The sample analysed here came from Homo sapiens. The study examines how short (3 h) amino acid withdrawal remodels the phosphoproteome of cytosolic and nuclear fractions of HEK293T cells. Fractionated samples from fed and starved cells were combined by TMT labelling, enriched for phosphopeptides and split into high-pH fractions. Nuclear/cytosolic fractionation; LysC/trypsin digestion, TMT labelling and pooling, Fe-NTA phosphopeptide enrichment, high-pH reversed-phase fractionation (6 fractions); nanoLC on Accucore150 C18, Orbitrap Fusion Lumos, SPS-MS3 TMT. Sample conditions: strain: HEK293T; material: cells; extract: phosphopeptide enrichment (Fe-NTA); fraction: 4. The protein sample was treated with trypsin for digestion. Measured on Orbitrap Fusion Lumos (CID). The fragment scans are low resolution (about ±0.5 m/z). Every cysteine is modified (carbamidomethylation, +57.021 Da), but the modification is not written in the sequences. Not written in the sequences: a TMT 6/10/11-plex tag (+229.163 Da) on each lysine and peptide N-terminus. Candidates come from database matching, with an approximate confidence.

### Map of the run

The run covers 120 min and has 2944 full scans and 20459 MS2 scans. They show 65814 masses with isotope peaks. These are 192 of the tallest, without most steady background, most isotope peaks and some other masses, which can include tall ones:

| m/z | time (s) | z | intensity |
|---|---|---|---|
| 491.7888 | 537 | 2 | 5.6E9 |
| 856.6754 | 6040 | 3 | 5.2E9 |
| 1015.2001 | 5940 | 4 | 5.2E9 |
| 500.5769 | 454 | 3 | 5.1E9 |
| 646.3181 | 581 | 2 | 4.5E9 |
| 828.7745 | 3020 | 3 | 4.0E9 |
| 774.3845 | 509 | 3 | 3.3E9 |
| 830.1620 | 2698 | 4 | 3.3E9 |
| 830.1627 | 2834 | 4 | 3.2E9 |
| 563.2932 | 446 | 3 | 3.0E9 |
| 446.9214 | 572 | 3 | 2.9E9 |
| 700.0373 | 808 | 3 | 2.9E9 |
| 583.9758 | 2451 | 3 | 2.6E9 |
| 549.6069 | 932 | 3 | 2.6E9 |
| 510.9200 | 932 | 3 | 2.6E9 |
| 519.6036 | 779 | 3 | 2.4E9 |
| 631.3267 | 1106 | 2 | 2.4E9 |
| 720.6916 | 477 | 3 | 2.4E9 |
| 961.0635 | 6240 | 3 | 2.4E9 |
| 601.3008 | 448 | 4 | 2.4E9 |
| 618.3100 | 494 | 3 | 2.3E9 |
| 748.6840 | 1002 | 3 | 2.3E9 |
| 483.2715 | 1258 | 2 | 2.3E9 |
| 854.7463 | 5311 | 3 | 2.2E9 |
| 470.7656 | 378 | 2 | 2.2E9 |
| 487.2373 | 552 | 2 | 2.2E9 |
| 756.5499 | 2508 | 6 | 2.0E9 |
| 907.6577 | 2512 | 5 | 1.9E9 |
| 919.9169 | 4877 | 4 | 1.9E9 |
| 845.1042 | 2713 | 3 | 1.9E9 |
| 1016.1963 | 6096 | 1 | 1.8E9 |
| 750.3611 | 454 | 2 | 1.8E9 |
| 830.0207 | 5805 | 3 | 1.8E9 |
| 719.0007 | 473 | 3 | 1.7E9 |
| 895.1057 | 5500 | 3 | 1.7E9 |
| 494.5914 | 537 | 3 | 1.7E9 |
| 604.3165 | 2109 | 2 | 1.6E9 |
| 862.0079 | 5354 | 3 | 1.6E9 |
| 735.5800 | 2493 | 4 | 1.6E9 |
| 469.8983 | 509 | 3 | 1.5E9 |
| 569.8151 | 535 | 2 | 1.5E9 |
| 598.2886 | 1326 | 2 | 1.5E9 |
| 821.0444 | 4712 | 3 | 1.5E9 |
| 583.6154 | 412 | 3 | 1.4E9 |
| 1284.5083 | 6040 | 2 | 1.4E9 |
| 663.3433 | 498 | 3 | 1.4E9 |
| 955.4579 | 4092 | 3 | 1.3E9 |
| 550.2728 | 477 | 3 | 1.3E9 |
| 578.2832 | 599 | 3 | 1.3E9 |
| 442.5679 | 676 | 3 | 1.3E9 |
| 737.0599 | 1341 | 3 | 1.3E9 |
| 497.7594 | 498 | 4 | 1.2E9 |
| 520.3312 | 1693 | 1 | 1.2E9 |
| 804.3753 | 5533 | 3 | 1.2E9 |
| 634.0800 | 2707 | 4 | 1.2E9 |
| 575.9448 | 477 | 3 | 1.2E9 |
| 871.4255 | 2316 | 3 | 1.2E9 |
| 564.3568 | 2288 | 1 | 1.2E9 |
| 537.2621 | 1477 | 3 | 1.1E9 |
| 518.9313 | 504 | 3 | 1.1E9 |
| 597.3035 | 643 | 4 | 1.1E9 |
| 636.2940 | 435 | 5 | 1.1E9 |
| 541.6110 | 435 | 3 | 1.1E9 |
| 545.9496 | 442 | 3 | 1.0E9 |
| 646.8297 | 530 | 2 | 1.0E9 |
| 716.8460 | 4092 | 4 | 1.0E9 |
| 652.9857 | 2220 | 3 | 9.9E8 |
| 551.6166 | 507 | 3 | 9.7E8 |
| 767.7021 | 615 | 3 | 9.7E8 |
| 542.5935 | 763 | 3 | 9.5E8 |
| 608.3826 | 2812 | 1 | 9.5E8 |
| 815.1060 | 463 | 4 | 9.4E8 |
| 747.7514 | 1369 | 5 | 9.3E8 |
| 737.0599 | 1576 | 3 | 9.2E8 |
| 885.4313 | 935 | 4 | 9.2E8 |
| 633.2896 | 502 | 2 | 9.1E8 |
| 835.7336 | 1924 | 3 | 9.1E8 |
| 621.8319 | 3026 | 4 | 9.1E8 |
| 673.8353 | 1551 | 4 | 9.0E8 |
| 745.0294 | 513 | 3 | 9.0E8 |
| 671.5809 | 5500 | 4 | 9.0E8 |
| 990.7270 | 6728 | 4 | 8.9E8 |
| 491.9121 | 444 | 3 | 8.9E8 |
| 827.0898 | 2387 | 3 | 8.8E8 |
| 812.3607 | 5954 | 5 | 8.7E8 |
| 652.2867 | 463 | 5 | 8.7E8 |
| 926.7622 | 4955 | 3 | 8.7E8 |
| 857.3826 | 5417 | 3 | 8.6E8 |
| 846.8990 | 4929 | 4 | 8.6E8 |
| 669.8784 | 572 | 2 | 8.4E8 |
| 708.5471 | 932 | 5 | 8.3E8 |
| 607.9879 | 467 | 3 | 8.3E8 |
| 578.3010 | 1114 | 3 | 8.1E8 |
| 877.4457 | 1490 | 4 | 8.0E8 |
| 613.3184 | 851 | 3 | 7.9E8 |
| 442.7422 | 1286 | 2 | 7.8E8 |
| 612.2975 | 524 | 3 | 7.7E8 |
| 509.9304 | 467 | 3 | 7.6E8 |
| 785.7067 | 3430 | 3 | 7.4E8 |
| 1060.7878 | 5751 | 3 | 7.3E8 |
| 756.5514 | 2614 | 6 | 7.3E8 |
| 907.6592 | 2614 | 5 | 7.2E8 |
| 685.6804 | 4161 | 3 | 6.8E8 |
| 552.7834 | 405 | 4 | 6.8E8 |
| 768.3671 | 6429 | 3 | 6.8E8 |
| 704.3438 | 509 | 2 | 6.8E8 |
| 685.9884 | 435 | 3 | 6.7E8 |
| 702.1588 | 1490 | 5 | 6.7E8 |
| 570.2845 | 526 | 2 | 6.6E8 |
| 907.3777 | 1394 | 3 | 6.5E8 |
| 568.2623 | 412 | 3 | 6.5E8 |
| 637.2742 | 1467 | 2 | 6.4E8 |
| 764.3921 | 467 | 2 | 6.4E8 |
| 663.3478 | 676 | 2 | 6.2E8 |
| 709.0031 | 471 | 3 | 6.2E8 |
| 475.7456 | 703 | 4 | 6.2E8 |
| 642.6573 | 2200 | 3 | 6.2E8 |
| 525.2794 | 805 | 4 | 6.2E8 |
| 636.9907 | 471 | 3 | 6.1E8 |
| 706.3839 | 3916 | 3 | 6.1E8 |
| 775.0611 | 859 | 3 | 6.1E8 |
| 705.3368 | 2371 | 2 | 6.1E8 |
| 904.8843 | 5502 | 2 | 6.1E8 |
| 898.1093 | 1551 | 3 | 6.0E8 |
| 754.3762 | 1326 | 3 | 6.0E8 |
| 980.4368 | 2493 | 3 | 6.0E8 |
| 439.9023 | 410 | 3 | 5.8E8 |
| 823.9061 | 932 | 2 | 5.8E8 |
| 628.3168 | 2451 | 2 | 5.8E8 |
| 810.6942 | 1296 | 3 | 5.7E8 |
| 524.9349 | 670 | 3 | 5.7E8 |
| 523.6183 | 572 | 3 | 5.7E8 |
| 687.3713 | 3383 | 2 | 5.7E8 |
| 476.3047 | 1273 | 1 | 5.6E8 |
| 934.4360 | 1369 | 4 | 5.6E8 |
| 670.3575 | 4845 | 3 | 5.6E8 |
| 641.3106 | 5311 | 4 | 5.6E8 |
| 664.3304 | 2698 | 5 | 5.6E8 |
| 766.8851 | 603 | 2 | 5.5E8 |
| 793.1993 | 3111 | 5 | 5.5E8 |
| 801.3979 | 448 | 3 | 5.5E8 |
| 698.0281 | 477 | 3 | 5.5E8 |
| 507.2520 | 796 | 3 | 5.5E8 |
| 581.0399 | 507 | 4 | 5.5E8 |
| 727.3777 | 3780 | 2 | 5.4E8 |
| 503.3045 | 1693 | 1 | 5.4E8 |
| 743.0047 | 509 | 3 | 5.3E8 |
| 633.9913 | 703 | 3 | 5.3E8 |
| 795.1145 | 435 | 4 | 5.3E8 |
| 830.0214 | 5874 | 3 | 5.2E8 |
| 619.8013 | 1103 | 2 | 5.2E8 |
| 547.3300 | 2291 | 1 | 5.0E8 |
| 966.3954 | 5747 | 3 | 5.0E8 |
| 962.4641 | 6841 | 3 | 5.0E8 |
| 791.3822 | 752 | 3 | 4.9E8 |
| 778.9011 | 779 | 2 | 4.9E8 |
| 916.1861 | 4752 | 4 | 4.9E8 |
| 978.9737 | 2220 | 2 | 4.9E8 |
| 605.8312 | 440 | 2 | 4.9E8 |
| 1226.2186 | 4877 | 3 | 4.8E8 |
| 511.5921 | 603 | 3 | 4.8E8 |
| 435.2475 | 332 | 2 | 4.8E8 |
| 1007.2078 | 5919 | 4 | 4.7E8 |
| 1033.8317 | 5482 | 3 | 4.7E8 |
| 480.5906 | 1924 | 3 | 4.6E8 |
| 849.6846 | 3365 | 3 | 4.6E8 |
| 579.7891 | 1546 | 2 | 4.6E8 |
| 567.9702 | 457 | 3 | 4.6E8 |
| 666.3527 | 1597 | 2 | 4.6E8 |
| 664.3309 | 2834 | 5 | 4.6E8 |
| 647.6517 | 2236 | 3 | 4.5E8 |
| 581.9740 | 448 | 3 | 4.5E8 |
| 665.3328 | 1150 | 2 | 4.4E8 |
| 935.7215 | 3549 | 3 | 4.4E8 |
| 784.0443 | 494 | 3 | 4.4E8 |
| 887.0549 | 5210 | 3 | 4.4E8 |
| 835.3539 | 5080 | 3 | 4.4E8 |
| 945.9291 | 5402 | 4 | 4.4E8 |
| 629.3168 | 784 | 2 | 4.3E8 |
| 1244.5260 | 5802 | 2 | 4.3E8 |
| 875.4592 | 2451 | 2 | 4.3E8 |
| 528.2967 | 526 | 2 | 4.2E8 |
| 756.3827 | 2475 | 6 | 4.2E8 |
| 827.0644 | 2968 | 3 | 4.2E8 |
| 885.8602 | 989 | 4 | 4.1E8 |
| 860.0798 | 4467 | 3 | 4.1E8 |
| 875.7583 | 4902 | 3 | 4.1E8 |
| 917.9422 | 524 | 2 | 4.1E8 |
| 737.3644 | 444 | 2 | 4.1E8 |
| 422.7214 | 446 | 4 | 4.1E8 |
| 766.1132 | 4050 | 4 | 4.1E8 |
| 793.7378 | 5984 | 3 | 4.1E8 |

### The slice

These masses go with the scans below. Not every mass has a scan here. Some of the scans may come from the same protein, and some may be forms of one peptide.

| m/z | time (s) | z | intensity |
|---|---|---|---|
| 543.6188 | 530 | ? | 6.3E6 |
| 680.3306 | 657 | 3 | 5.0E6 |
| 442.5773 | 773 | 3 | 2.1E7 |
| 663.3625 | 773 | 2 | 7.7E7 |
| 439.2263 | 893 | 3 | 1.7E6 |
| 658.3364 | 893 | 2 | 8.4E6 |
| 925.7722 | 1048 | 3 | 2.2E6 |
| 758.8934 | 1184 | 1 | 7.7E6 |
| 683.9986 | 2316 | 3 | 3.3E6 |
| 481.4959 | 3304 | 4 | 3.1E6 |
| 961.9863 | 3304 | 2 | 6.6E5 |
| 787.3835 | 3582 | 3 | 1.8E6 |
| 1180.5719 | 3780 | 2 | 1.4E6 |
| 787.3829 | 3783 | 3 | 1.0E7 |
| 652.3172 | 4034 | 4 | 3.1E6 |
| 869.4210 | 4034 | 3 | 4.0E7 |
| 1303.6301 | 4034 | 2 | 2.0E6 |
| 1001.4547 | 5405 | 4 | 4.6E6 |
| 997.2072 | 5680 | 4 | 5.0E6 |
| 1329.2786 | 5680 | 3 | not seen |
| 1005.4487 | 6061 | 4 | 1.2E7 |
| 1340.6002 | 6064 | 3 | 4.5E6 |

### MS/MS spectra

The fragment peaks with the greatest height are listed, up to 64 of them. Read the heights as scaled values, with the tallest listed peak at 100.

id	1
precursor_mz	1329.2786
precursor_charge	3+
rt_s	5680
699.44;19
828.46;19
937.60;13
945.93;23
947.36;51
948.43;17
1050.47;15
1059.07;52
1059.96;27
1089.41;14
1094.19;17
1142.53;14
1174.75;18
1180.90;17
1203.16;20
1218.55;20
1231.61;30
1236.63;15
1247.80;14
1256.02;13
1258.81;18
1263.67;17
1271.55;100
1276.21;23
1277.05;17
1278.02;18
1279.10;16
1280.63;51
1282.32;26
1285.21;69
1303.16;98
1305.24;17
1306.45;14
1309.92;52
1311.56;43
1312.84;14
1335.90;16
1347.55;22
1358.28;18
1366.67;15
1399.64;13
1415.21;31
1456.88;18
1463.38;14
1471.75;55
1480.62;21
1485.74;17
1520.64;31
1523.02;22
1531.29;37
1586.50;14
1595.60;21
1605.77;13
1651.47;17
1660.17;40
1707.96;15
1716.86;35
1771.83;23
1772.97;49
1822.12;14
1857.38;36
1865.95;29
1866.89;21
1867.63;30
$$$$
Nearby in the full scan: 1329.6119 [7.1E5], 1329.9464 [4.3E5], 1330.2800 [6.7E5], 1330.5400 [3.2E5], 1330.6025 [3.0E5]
Assignment: NLLEENFEEHSMS(+79.97)PEREMGNENIPSTVSTISR, probability 0.90; NLLEENFEEHS(+79.97)MSPEREMGNENIPSTVSTISR, probability 0.05
Protein: Breast cancer type 1 susceptibility protein (BRCA1, P38398)
Annotated peaks (first sequence): y9 947.36 | y11 1174.75 | y15 1605.77 | y17^2 945.93 | y19^2 1059.07 | y26^2 1523.02 | y31^2 1822.12 | b4 699.44 | b5 828.46 | b7 1089.41 | b8 1218.55 | b9 1347.55 | b19^2 1285.21 | b23^2 1520.64 | y13-18 1399.64 | y24-98^2 1335.90 | y31-98^2 1772.97 | b13-98 1771.83 | b19-18^2 1276.21 | b31-98^2 1857.38 | y20^2 or b17-98^2 1142.53 | b31^3 or y23-98^2 1271.55 | y9 M+1 948.43

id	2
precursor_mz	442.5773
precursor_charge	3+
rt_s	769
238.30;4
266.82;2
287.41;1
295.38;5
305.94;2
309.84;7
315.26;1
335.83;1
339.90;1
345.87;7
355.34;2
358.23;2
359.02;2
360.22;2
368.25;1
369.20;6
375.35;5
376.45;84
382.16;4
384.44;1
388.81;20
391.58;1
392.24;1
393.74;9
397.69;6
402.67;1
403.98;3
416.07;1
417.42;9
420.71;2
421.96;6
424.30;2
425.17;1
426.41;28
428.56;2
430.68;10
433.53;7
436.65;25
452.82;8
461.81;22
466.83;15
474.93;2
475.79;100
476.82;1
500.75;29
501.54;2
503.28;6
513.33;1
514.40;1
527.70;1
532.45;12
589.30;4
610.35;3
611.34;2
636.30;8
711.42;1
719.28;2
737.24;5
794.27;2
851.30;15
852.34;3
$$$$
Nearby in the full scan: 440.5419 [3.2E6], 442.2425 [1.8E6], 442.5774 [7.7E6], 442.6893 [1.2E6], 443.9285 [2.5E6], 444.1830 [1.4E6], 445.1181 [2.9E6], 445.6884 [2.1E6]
Assignment: S(+79.97)APATGGVK, probability 0.98
Protein: Histone H3.1 (H3C1, P68431) (or a close relative)
Annotated peaks: y1 376.45 | y2^2 238.30 | y3 532.45 | y4 589.30 | y4^2 295.38 | y5^2 345.87 | b4 636.30 | b5 737.24 | b6 794.27 | b6^2 397.69 | b7 851.30 | b7^2 426.41 | b8^2 475.79 | b6-18^2 388.81 | b7-18^2 417.42 | b8-18^2 466.83 | p-18^3 436.65 | b7 M+1 852.34

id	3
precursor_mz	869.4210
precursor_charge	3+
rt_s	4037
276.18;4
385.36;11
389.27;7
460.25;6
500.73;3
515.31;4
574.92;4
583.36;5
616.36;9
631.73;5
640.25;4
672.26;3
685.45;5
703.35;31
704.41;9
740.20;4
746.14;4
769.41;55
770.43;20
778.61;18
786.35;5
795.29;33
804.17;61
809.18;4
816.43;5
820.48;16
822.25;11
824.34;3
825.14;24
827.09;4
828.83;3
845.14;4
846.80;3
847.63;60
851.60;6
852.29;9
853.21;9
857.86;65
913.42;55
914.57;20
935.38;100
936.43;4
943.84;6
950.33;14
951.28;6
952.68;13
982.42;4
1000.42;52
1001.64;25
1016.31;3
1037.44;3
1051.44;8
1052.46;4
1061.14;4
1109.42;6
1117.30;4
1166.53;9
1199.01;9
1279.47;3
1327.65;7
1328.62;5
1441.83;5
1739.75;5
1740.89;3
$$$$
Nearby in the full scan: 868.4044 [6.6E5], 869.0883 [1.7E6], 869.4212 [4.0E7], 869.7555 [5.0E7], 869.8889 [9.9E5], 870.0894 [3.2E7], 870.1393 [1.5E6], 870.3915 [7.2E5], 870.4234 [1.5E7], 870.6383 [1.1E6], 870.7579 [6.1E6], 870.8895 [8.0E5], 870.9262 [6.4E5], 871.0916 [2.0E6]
Assignment: DVATSPISPTENNTT(+79.97)PPDALTR, probability 0.98
Protein: Serine/threonine-protein kinase PAK 1 (PAK1, Q13153)
Annotated peaks: y2 276.18 | y3 389.27 | y4 460.25 | y6 672.26 | y7 769.41 | y7^2 385.36 | y8 950.33 | y9 1051.44 | y10^2 583.36 | y11 1279.47 | y11^2 640.25 | y14^2 804.17 | y15^2 847.63 | y17^2 952.68 | b3 515.31 | b4 616.36 | b5 703.35 | b7 913.42 | b8 1000.42 | b11 1327.65 | b12 1441.83 | b13^2 778.61 | b14^2 828.83 | b19^2 1109.42 | b20^2 1166.53 | y8-98 852.29 | y19-18^2 1037.44 | b5-18 685.45 | b8-18 982.42 | b15-98 1739.75 | b20-98^2 1117.30 | y14-18^2 or y14-17^2 795.29 | b5 M+1 704.41 | y7 M+1 770.43 | b7 M+1 914.57 | y8 M+1 951.28 | y9 M+1 1052.46 | b11 M+1 1328.62 | b15-98 M+1 1740.89

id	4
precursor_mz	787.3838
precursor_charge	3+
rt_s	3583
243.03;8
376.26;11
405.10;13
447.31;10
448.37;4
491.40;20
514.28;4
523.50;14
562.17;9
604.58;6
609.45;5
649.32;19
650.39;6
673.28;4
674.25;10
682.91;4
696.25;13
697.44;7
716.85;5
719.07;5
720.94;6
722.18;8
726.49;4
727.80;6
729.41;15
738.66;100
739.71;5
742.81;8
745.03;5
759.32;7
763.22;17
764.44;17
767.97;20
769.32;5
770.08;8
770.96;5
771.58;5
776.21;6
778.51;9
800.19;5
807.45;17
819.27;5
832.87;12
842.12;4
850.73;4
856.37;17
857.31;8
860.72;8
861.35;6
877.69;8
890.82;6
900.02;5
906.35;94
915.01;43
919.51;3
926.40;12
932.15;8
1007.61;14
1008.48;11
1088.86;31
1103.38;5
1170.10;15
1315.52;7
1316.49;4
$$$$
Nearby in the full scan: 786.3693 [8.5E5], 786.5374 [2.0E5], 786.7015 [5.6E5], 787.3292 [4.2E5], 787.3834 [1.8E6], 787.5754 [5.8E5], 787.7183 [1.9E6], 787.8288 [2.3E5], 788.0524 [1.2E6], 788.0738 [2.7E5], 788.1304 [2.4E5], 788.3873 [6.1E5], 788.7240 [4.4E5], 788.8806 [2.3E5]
Assignment: SSEYPIS(+79.97)QNPEGLSADK, probability 0.98
Protein: Breast cancer type 1 susceptibility protein (BRCA1, P38398)
Annotated peaks: y1 376.26 | y2 491.40 | y3 562.17 | y4 649.32 | y6 819.27 | y8^2 523.50 | y11^2 727.80 | y13^2 832.87 | b4 696.25 | b6 906.35 | b9 1315.52 | b13^2 856.37 | b14^2 900.02 | b8-98 1103.38 | b9-98^2 609.45 | b13-98^2 807.45 | b14-18^2 890.82 | b15-18^2 926.40 | y4 M+1 650.39 | b4 M+1 697.44 | b9 M+1 1316.49

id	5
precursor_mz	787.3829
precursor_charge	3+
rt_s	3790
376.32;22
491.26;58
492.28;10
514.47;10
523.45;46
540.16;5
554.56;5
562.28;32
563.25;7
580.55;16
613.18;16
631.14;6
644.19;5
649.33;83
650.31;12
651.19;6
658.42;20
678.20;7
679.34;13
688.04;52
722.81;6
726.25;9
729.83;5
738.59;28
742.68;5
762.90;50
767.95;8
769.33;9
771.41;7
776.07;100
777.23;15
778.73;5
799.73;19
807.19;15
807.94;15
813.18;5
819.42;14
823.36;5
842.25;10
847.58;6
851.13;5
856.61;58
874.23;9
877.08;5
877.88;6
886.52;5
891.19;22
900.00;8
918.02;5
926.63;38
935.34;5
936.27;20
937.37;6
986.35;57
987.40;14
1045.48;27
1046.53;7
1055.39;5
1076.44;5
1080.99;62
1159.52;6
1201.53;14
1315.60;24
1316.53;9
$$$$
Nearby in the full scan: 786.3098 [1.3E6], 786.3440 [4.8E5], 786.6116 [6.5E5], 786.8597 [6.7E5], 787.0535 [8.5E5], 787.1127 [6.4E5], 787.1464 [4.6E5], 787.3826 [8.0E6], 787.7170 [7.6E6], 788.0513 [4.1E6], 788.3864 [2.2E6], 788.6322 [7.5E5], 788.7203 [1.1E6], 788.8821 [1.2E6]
Same precursor as scan 4, but 3 min later. A modification may sit on another residue here, which would move the fragments between the two sites. The peaks in common include that scan's b13^2, b14^2, y1, y2, y3, y4, y6 and y8^2.
Assignment: SS(+79.97)EYPISQNPEGLSADK, probability 0.75; S(+79.97)SEYPISQNPEGLSADK, probability 0.20; SSEY(+79.97)PISQNPEGLSADK, probability 0.05
Protein: Breast cancer type 1 susceptibility protein (BRCA1, P38398)
Annotated peaks (first sequence): y1 376.32 | y2 491.26 | y3 562.28 | y4 649.33 | y6 819.42 | y8 1045.48 | y8^2 523.45 | y9 1159.52 | y9^2 580.55 | y10^2 644.19 | y11^2 688.04 | y14^2 874.23 | b3 613.18 | b6 986.35 | b8 1201.53 | b9 1315.60 | b9^2 658.42 | b11^2 771.41 | b12^2 799.73 | b13^2 856.61 | b14^2 900.00 | b15^2 935.34 | y8-18^2 514.47 | b4-98 678.20 | b7-18 1055.39 | b11-98^2 722.81 | b14-98^2 851.13 | b15-98^2 886.52 | b15-18^2 926.63 | y11-17^2 or y11-18^2 679.34 | y2 M+1 492.28 | y3 M+1 563.25 | y4 M+1 650.31 | b6 M+1 987.40 | y8 M+1 1046.53 | b9 M+1 1316.53

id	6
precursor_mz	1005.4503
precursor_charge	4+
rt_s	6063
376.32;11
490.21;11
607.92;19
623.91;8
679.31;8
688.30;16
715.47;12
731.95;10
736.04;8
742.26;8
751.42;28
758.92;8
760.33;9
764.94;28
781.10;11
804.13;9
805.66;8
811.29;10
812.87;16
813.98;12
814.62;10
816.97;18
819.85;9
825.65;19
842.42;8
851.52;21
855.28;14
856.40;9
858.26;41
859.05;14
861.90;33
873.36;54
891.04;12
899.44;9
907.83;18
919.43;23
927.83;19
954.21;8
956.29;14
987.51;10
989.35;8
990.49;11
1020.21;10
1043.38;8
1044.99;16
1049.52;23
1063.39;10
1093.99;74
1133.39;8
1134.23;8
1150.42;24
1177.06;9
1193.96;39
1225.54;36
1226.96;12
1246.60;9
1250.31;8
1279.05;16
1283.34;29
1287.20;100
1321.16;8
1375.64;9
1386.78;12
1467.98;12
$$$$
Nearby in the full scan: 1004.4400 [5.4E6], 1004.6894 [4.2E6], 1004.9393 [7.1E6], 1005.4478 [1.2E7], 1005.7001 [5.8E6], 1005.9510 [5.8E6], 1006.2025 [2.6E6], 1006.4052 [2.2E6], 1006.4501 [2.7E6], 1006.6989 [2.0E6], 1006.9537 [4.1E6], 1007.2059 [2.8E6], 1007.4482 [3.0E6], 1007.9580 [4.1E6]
Assignment: QDLEGTPYLESGISLFSDDPES(+79.97)DPSEDRAPESAR, probability 0.65; QDLEGTPYLESGISLFSDDPESDPSEDRAPES(+79.97)AR, probability 0.20; QDLEGTPYLESGISLFSDDPESDPS(+79.97)EDRAPESAR, probability 0.05
Protein: Breast cancer type 1 susceptibility protein (BRCA1, P38398)
Annotated peaks (first sequence): y11^2 607.92 | y15^2 861.90 | y19^2 1093.99 | y21^2 1193.96 | y23^2 1279.05 | b4 715.47 | b6 873.36 | b8 1133.39 | b9 1246.60 | b10 1375.64 | y19-98^2 1044.99 | y20^2 or y32-98^3 1150.42

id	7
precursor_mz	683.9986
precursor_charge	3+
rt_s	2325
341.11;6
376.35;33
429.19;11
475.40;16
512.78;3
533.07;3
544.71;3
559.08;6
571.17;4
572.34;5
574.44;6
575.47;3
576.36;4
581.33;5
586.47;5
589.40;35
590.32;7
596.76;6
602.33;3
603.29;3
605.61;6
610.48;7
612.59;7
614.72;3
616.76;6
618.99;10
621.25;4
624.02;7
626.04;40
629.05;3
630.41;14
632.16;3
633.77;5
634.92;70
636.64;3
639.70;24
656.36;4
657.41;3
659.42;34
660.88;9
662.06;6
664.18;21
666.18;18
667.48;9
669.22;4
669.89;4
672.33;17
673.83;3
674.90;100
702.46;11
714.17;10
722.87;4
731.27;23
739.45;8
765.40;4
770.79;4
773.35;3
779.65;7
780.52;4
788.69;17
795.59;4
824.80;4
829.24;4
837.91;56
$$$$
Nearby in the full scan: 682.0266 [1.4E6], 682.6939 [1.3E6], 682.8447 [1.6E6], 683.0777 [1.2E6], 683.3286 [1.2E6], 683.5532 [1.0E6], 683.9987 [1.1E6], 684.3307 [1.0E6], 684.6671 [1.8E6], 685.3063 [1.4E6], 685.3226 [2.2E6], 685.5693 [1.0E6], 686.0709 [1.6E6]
Assignment: SAEDYNS(+79.97)SNALNVK, probability 0.45; SAEDYNSS(+79.97)NALNVK, probability 0.40
Protein: Serine/threonine-protein kinase PAK 1 (PAK1, Q13153)
Annotated peaks (first sequence): y1 376.35 | y2 475.40 | y3 589.40 | y4 702.46 | b9^2 639.70 | b10^2 674.90 | b11^2 731.27 | b13^2 837.91 | y10-98^2 660.88 | b9-18^2 630.41 | b10-98^2 626.04 | b12-98^2 739.45 | b12^2 or b13-98^2 788.69

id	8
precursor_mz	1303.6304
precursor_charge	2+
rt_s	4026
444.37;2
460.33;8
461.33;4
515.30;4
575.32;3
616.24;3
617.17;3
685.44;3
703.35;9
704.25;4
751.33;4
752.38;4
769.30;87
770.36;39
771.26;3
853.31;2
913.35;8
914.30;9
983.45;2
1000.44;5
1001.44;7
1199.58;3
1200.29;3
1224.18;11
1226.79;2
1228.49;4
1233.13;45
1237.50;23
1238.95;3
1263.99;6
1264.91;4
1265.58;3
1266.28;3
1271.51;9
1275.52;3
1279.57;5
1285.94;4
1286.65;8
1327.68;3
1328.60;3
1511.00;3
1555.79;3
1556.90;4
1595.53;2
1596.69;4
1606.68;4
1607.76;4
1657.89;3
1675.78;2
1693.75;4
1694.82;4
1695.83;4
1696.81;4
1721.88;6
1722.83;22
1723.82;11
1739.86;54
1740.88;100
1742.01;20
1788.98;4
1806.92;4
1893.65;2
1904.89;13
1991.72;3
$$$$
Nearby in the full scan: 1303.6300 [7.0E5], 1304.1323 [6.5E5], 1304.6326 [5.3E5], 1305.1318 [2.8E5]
The same neutral mass as scan 3, in a different charge state and at about the same time. Shared peaks include scan 3's b4, b5, b7, b8, b11, y4, y7 and y11.
Assignment: DVATSPISPTENNTT(+79.97)PPDALTR, probability 0.75; DVATSPISPTENNT(+79.97)TPPDALTR, probability 0.20
Protein: Serine/threonine-protein kinase PAK 1 (PAK1, Q13153)
Annotated peaks (first sequence): y4 460.33 | y5 575.32 | y7 769.30 | y11 1279.57 | y14 1606.68 | y15 1693.75 | y16 1806.92 | b2 444.37 | b3 515.30 | b4 616.24 | b5 703.35 | b7 913.35 | b8 1000.44 | b11 1327.68 | b13 1555.79 | y7-18 751.33 | y15-18 1675.78 | b5-18 685.44 | b15-98 1739.86 | b5 M+1 704.25 | y7 M+1 770.36 | b13 M+1 1556.90 | y14 M+1 1607.76 | y15 M+1 1694.82

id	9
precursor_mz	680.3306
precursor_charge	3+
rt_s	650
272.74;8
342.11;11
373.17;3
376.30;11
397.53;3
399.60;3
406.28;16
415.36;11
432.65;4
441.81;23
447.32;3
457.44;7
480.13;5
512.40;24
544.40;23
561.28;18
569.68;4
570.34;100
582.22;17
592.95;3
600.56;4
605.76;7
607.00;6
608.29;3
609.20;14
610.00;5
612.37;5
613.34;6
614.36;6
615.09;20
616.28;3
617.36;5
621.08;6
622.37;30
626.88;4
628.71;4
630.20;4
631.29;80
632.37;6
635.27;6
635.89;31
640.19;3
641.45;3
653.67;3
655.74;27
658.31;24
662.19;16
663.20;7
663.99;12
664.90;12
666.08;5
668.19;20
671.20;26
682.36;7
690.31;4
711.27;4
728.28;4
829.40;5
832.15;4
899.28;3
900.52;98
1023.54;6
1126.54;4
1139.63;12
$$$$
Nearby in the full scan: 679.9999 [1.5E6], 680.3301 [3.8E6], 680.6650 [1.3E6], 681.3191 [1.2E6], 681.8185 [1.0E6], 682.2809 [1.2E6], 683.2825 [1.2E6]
Assignment: VNNGNTAPEDSS(+79.97)PAK, probability 0.65; VNNGNTAPEDS(+79.97)SPAK, probability 0.35
Protein: Poly [ADP-ribose] polymerase 2 (PARP2, Q9UGN5)
Annotated peaks (first sequence): y1 376.30 | y2 447.32 | y3 544.40 | y8 1139.63 | y8^2 570.34 | y9^2 605.76 | b4 614.36 | b5 728.28 | b6 829.40 | b7 900.52 | b9 1126.54 | b11^2 664.90 | y4-98 613.34 | y8-18^2 561.28 | b7-18^2 441.81 | a2 or b6^2 415.36

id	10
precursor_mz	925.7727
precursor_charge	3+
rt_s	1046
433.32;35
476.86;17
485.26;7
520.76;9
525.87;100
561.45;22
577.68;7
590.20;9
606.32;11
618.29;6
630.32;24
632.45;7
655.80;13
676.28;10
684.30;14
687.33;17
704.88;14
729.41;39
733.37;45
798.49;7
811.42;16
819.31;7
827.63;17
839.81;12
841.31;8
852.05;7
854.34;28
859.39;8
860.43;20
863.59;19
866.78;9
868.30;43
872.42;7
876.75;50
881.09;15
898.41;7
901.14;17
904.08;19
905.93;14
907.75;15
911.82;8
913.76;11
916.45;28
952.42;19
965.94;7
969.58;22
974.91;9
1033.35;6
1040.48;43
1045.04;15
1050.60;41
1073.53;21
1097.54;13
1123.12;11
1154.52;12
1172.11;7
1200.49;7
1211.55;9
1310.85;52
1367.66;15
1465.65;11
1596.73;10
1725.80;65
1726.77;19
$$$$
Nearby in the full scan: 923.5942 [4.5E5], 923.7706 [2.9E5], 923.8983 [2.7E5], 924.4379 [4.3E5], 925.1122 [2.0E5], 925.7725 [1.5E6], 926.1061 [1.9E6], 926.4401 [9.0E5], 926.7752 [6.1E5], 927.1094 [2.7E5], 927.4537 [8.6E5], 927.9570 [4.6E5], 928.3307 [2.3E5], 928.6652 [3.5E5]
Assignment: SAGGGAGPGGAAGGGVGGGDEPGS(+79.97)PAQGK, probability 0.99
Protein: Twist-related protein 1 (TWIST1, Q15672)
Annotated peaks: y2 433.32 | y3 561.45 | y4 632.45 | y5 729.41 | y8 1050.60 | y8^2 525.87 | y9^2 590.20 | y11^2 676.28 | y12^2 704.88 | y13 1465.65 | y13^2 733.37 | y15^2 811.42 | y16^2 839.81 | y17^2 868.30 | y18^2 904.08 | y22^2 1045.04 | y23^2 1073.53 | b6 630.32 | b7 687.33 | b9 841.31 | b10 898.41 | b11 969.58 | b12 1040.48 | b13 1097.54 | b14 1154.52 | b14^2 577.68 | b15 1211.55 | b15^2 606.32 | b20 1596.73 | b21 1725.80 | b21^2 863.59 | b22^2 911.82 | b27^2 1172.11 | b28^2 1200.49 | y6-98 798.49 | y17-98^2 819.31 | y17-18^2 859.39 | b24-98^2 974.91 | b27-98^2 1123.12 | b16^2 or y12-98^2 655.80 | b17^2 or y13-98^2 684.30 | b16 or y12-98 1310.85 | b17 or y13-98 1367.66 | b21 M+1 1726.77

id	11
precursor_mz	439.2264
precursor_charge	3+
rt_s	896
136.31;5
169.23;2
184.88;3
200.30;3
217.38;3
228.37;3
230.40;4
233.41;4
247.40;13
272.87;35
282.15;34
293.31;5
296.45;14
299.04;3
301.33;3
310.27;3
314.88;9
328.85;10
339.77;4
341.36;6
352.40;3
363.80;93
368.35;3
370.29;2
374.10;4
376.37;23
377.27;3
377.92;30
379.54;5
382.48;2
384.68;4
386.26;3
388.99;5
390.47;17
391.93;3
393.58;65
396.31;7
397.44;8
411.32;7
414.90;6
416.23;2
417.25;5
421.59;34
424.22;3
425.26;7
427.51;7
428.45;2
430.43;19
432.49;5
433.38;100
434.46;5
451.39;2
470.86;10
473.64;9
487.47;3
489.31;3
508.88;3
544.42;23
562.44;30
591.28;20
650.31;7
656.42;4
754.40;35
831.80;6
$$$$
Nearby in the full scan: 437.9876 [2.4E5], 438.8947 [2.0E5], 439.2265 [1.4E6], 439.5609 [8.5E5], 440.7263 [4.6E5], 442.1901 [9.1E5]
Assignment: S(+79.97)PPYEGK, probability 0.99
Protein: Transcription factor Gibbin (AHDC1, Q5TGY3)
Annotated peaks: y1 376.37 | y2 433.38 | y3 562.44 | b3 591.28 | b3^2 296.45 | b4 754.40 | b4^2 377.92 | b6^2 470.86 | y3-18 544.42 | b2-98 396.31 | b3-98^2 247.40 | b4-98 656.42 | b4-98^2 328.85 | b5-98^2 393.58 | y1 M+1 377.27 | y2 M+1 434.46

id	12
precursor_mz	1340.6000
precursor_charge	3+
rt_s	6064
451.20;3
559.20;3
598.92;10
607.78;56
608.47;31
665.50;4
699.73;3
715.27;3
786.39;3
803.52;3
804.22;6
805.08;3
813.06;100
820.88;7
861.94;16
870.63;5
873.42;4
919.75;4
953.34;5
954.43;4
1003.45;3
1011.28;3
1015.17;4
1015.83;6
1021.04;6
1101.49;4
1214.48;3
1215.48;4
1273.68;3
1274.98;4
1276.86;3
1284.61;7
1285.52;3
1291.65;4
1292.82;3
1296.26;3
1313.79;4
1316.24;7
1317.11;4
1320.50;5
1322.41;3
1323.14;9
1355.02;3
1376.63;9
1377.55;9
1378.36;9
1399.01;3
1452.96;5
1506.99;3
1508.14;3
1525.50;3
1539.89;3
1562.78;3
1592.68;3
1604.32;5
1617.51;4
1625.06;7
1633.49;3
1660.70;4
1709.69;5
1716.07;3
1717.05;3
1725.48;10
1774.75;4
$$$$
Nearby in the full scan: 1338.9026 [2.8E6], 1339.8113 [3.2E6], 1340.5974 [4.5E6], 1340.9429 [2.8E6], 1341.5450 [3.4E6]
Assignment: QDLEGTPYLESGISLFSDDPES(+79.97)DPSEDRAPESAR via the M+1 peak, probability 0.90
Protein: Breast cancer type 1 susceptibility protein (BRCA1, P38398)
Annotated peaks: y7 786.39 | y11 1214.48 | y11^2 607.78 | y12^2 665.50 | y15^2 861.94 | b4 715.27 | b6 873.42 | y11-18^2 598.92 | y15-98^2 813.06 | y20-98^2 1101.49 | y24-98^2 1273.68 | y25-18^2 1378.36

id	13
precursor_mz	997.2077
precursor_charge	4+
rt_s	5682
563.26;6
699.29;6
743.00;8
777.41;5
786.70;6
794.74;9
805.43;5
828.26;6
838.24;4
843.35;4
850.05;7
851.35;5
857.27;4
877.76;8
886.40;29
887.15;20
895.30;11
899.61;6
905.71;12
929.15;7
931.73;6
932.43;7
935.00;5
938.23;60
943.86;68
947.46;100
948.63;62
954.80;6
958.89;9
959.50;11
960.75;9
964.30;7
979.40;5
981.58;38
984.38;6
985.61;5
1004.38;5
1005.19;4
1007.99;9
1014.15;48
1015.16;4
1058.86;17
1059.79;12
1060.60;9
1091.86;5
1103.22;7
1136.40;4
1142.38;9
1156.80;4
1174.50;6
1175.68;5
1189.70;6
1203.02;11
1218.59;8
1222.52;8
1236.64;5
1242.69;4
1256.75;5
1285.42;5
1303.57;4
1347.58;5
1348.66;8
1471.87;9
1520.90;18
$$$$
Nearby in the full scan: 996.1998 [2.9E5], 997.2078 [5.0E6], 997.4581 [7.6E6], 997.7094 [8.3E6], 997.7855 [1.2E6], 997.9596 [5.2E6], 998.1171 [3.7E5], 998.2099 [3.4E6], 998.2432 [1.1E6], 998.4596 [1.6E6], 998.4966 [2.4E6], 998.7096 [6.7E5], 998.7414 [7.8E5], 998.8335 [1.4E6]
The same neutral mass as scan 1, at another charge and at about the same time. Shared peaks include scan 1's b4, b8, b9, y9, y11 and y19^2.
Assignment: NLLEENFEEHSMS(+79.97)PEREMGNENIPSTVSTISR, probability 0.80; NLLEENFEEHS(+79.97)MSPEREMGNENIPSTVSTISR, probability 0.20
Protein: Breast cancer type 1 susceptibility protein (BRCA1, P38398)
Annotated peaks (first sequence): y5 563.26 | y9 947.46 | y11 1174.50 | y12 1303.57 | y19^2 1058.86 | b4 699.29 | b8 1218.59 | b9 1347.58 | b10^2 743.00 | b18^2 1256.75 | b20^3 895.30 | b21^3 938.23 | b23^3 1014.15 | y22-98^2 1203.02 | b13-98^2 886.40 | b14-98^2 935.00 | b21-98^3 905.71 | b22-98^3 943.86 | b23-98^3 981.58 | y20^2 or b17-98^2 1142.38 | y9 M+1 948.63 | y11 M+1 1175.68

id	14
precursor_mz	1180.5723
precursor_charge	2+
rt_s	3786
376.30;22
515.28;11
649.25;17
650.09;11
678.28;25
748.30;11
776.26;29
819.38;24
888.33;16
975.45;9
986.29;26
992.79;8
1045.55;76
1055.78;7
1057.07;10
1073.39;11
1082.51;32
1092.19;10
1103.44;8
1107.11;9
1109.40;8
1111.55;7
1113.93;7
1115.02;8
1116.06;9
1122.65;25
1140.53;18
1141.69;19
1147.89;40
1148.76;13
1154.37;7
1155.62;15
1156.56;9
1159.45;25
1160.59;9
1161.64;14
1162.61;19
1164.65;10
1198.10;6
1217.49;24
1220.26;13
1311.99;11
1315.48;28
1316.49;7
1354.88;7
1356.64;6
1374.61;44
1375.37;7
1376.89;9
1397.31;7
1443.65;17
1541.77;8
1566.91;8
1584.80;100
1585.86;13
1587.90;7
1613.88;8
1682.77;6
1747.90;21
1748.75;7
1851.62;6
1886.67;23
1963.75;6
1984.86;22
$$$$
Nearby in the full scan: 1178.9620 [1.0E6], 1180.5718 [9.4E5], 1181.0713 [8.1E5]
Assignment: SS(+79.97)EYPISQNPEGLSADK, probability 0.50; S(+79.97)SEYPISQNPEGLSADK, probability 0.50
Protein: Breast cancer type 1 susceptibility protein (BRCA1, P38398)
Annotated peaks (first sequence): y1 376.30 | y4 649.25 | y6 819.38 | y8 1045.55 | y9 1159.45 | y11 1374.61 | y13 1584.80 | y14 1747.90 | b4 776.26 | b6 986.29 | b7 1073.39 | b9 1315.48 | b16 1984.86 | y11-18 1356.64 | y13-18 1566.91 | b3-98 515.28 | b4-98 678.28 | b6-98 888.33 | b7-98 975.45 | b8-98 1103.44 | b9-98 1217.49 | b11-98 1443.65 | b13-98 1613.88 | b15-18 1851.62 | a4 748.30 | y9 M+1 1160.59 | b9 M+1 1316.49 | y13 M+1 1585.86 | y14 M+1 1748.75

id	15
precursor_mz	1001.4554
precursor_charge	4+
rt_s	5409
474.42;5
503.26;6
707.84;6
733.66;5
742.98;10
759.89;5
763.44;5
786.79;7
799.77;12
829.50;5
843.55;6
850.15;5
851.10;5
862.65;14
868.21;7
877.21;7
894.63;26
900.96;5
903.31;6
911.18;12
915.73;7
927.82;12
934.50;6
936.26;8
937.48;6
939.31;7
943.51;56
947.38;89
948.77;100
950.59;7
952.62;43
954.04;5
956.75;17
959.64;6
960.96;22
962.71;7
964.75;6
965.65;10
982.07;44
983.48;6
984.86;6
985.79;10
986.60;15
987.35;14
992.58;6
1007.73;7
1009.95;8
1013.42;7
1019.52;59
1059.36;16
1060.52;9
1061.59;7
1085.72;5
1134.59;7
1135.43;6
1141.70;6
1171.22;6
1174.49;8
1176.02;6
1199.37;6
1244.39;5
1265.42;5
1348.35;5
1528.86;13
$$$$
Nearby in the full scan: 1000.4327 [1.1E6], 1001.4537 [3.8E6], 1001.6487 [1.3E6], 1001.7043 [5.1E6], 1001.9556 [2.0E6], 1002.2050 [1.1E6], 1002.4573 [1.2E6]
Assignment: N(+0.98)LLEENFEEHSM(+15.99)S(+79.97)PEREMGNENIPSTVSTISR, probability 0.45; NLLEEN(+0.98)FEEHSM(+15.99)S(+79.97)PEREMGNENIPSTVSTISR, probability 0.25; NLLEENFEEHSM(+15.99)S(+79.97)PEREMGNENIPSTVSTISR via the M+1 peak, probability 0.05; anything else, probability 0.25
Protein: Breast cancer type 1 susceptibility protein (BRCA1, P38398), if the peptide is right
Annotated peaks (first sequence): y7 763.44 | y9 947.38 | y11 1174.49 | y19^2 1059.36 | b5 829.50 | b11^2 786.79 | b17^2 1199.37 | b19^3 862.65 | b22^3 982.07 | b23^2 1528.86 | b23^3 1019.52 | b21-98^3 911.18 | b13-98^2 or b20-18^3 894.63 | b6 or b14-98^2 943.51

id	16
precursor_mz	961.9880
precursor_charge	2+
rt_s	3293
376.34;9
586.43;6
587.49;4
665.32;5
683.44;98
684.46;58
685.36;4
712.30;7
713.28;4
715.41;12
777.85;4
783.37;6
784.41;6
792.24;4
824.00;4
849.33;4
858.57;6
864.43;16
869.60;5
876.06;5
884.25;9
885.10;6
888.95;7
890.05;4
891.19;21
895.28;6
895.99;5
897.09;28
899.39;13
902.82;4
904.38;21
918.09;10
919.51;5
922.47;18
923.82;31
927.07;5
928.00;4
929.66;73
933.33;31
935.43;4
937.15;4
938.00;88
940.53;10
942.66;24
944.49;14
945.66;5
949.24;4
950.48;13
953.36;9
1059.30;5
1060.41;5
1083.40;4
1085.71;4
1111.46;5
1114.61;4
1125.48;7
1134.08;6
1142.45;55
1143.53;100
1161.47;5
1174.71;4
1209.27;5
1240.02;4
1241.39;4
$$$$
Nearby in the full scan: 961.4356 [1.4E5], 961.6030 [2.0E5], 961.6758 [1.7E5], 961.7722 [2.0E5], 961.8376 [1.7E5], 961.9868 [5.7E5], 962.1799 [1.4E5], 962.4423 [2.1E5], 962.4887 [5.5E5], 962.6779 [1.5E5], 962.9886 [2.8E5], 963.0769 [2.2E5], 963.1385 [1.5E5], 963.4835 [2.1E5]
Assignment: HSEEAEFT(+79.97)PPLK, probability 0.90; HS(+79.97)EEAEFTPPLK, probability 0.05
Protein: DNA-directed RNA polymerase I subunit RPA43 (POLR1F, Q3B726)
Annotated peaks (first sequence): y1 376.34 | y3 586.43 | y4 683.44 | y5 864.43 | b4 712.30 | b5 783.37 | b8-98 1142.45 | b4 M+1 713.28

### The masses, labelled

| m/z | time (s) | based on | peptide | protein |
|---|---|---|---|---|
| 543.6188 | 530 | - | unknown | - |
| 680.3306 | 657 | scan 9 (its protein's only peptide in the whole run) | VNNGNTAPEDSS(+79.97)PAK (site uncertain) | PARP2 (rests on one peptide) |
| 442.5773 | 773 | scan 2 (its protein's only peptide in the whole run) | S(+79.97)APATGGVK | H3C1 (or a close relative) (rests on one peptide) |
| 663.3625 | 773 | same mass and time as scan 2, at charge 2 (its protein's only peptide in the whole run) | S(+79.97)APATGGVK | H3C1 (or a close relative) (rests on one peptide) |
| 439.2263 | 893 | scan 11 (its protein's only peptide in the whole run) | S(+79.97)PPYEGK | AHDC1 (rests on one peptide) |
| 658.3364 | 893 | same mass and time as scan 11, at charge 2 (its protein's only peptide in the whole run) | S(+79.97)PPYEGK | AHDC1 (rests on one peptide) |
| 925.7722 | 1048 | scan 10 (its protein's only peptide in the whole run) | SAGGGAGPGGAAGGGVGGGDEPGS(+79.97)PAQGK | TWIST1 (rests on one peptide) |
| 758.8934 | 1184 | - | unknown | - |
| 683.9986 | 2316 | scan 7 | SAEDYNS(+79.97)SNALNVK (site uncertain) | PAK1 |
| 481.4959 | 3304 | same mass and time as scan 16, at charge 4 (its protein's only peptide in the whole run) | HSEEAEFT(+79.97)PPLK (site uncertain) | POLR1F (rests on one peptide) |
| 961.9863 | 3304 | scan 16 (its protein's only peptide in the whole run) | HSEEAEFT(+79.97)PPLK (site uncertain) | POLR1F (rests on one peptide) |
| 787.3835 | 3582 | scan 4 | SSEYPIS(+79.97)QNPEGLSADK | BRCA1 |
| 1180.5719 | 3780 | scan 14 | SS(+79.97)EYPISQNPEGLSADK (site uncertain) | BRCA1 |
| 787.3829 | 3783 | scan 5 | SS(+79.97)EYPISQNPEGLSADK (site uncertain) | BRCA1 |
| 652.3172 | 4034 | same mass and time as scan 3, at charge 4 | DVATSPISPTENNTT(+79.97)PPDALTR | PAK1 |
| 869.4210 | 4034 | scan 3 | DVATSPISPTENNTT(+79.97)PPDALTR | PAK1 |
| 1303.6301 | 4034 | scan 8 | DVATSPISPTENNTT(+79.97)PPDALTR (site uncertain) | PAK1 |
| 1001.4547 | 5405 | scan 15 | N(+0.98)LLEENFEEHSM(+15.99)S(+79.97)PEREMGNENIPSTVSTISR (only a guess) | BRCA1, if the peptide is right |
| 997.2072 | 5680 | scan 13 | NLLEENFEEHSMS(+79.97)PEREMGNENIPSTVSTISR (site uncertain) | BRCA1 |
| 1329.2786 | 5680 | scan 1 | NLLEENFEEHSMS(+79.97)PEREMGNENIPSTVSTISR (site uncertain) | BRCA1 |
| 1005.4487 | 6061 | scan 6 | QDLEGTPYLESGISLFSDDPES(+79.97)DPSEDRAPESAR (site uncertain) | BRCA1 |
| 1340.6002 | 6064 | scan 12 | QDLEGTPYLESGISLFSDDPES(+79.97)DPSEDRAPESAR via the M+1 peak | BRCA1 |

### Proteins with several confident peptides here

- Scans 1, 4, 5, 6, 12, 13 and 14: 3 peptides of Breast cancer type 1 susceptibility protein (BRCA1, P38398). These scans cover residues 997-1028, 1460-1476 and 1556-1589 of its 1863 residues. Scan 15 may belong here too.
- Scans 3, 7 and 8: 2 peptides of Serine/threonine-protein kinase PAK 1 (PAK1, Q13153). These scans cover residues 149-162 and 216-237 of its 545 residues.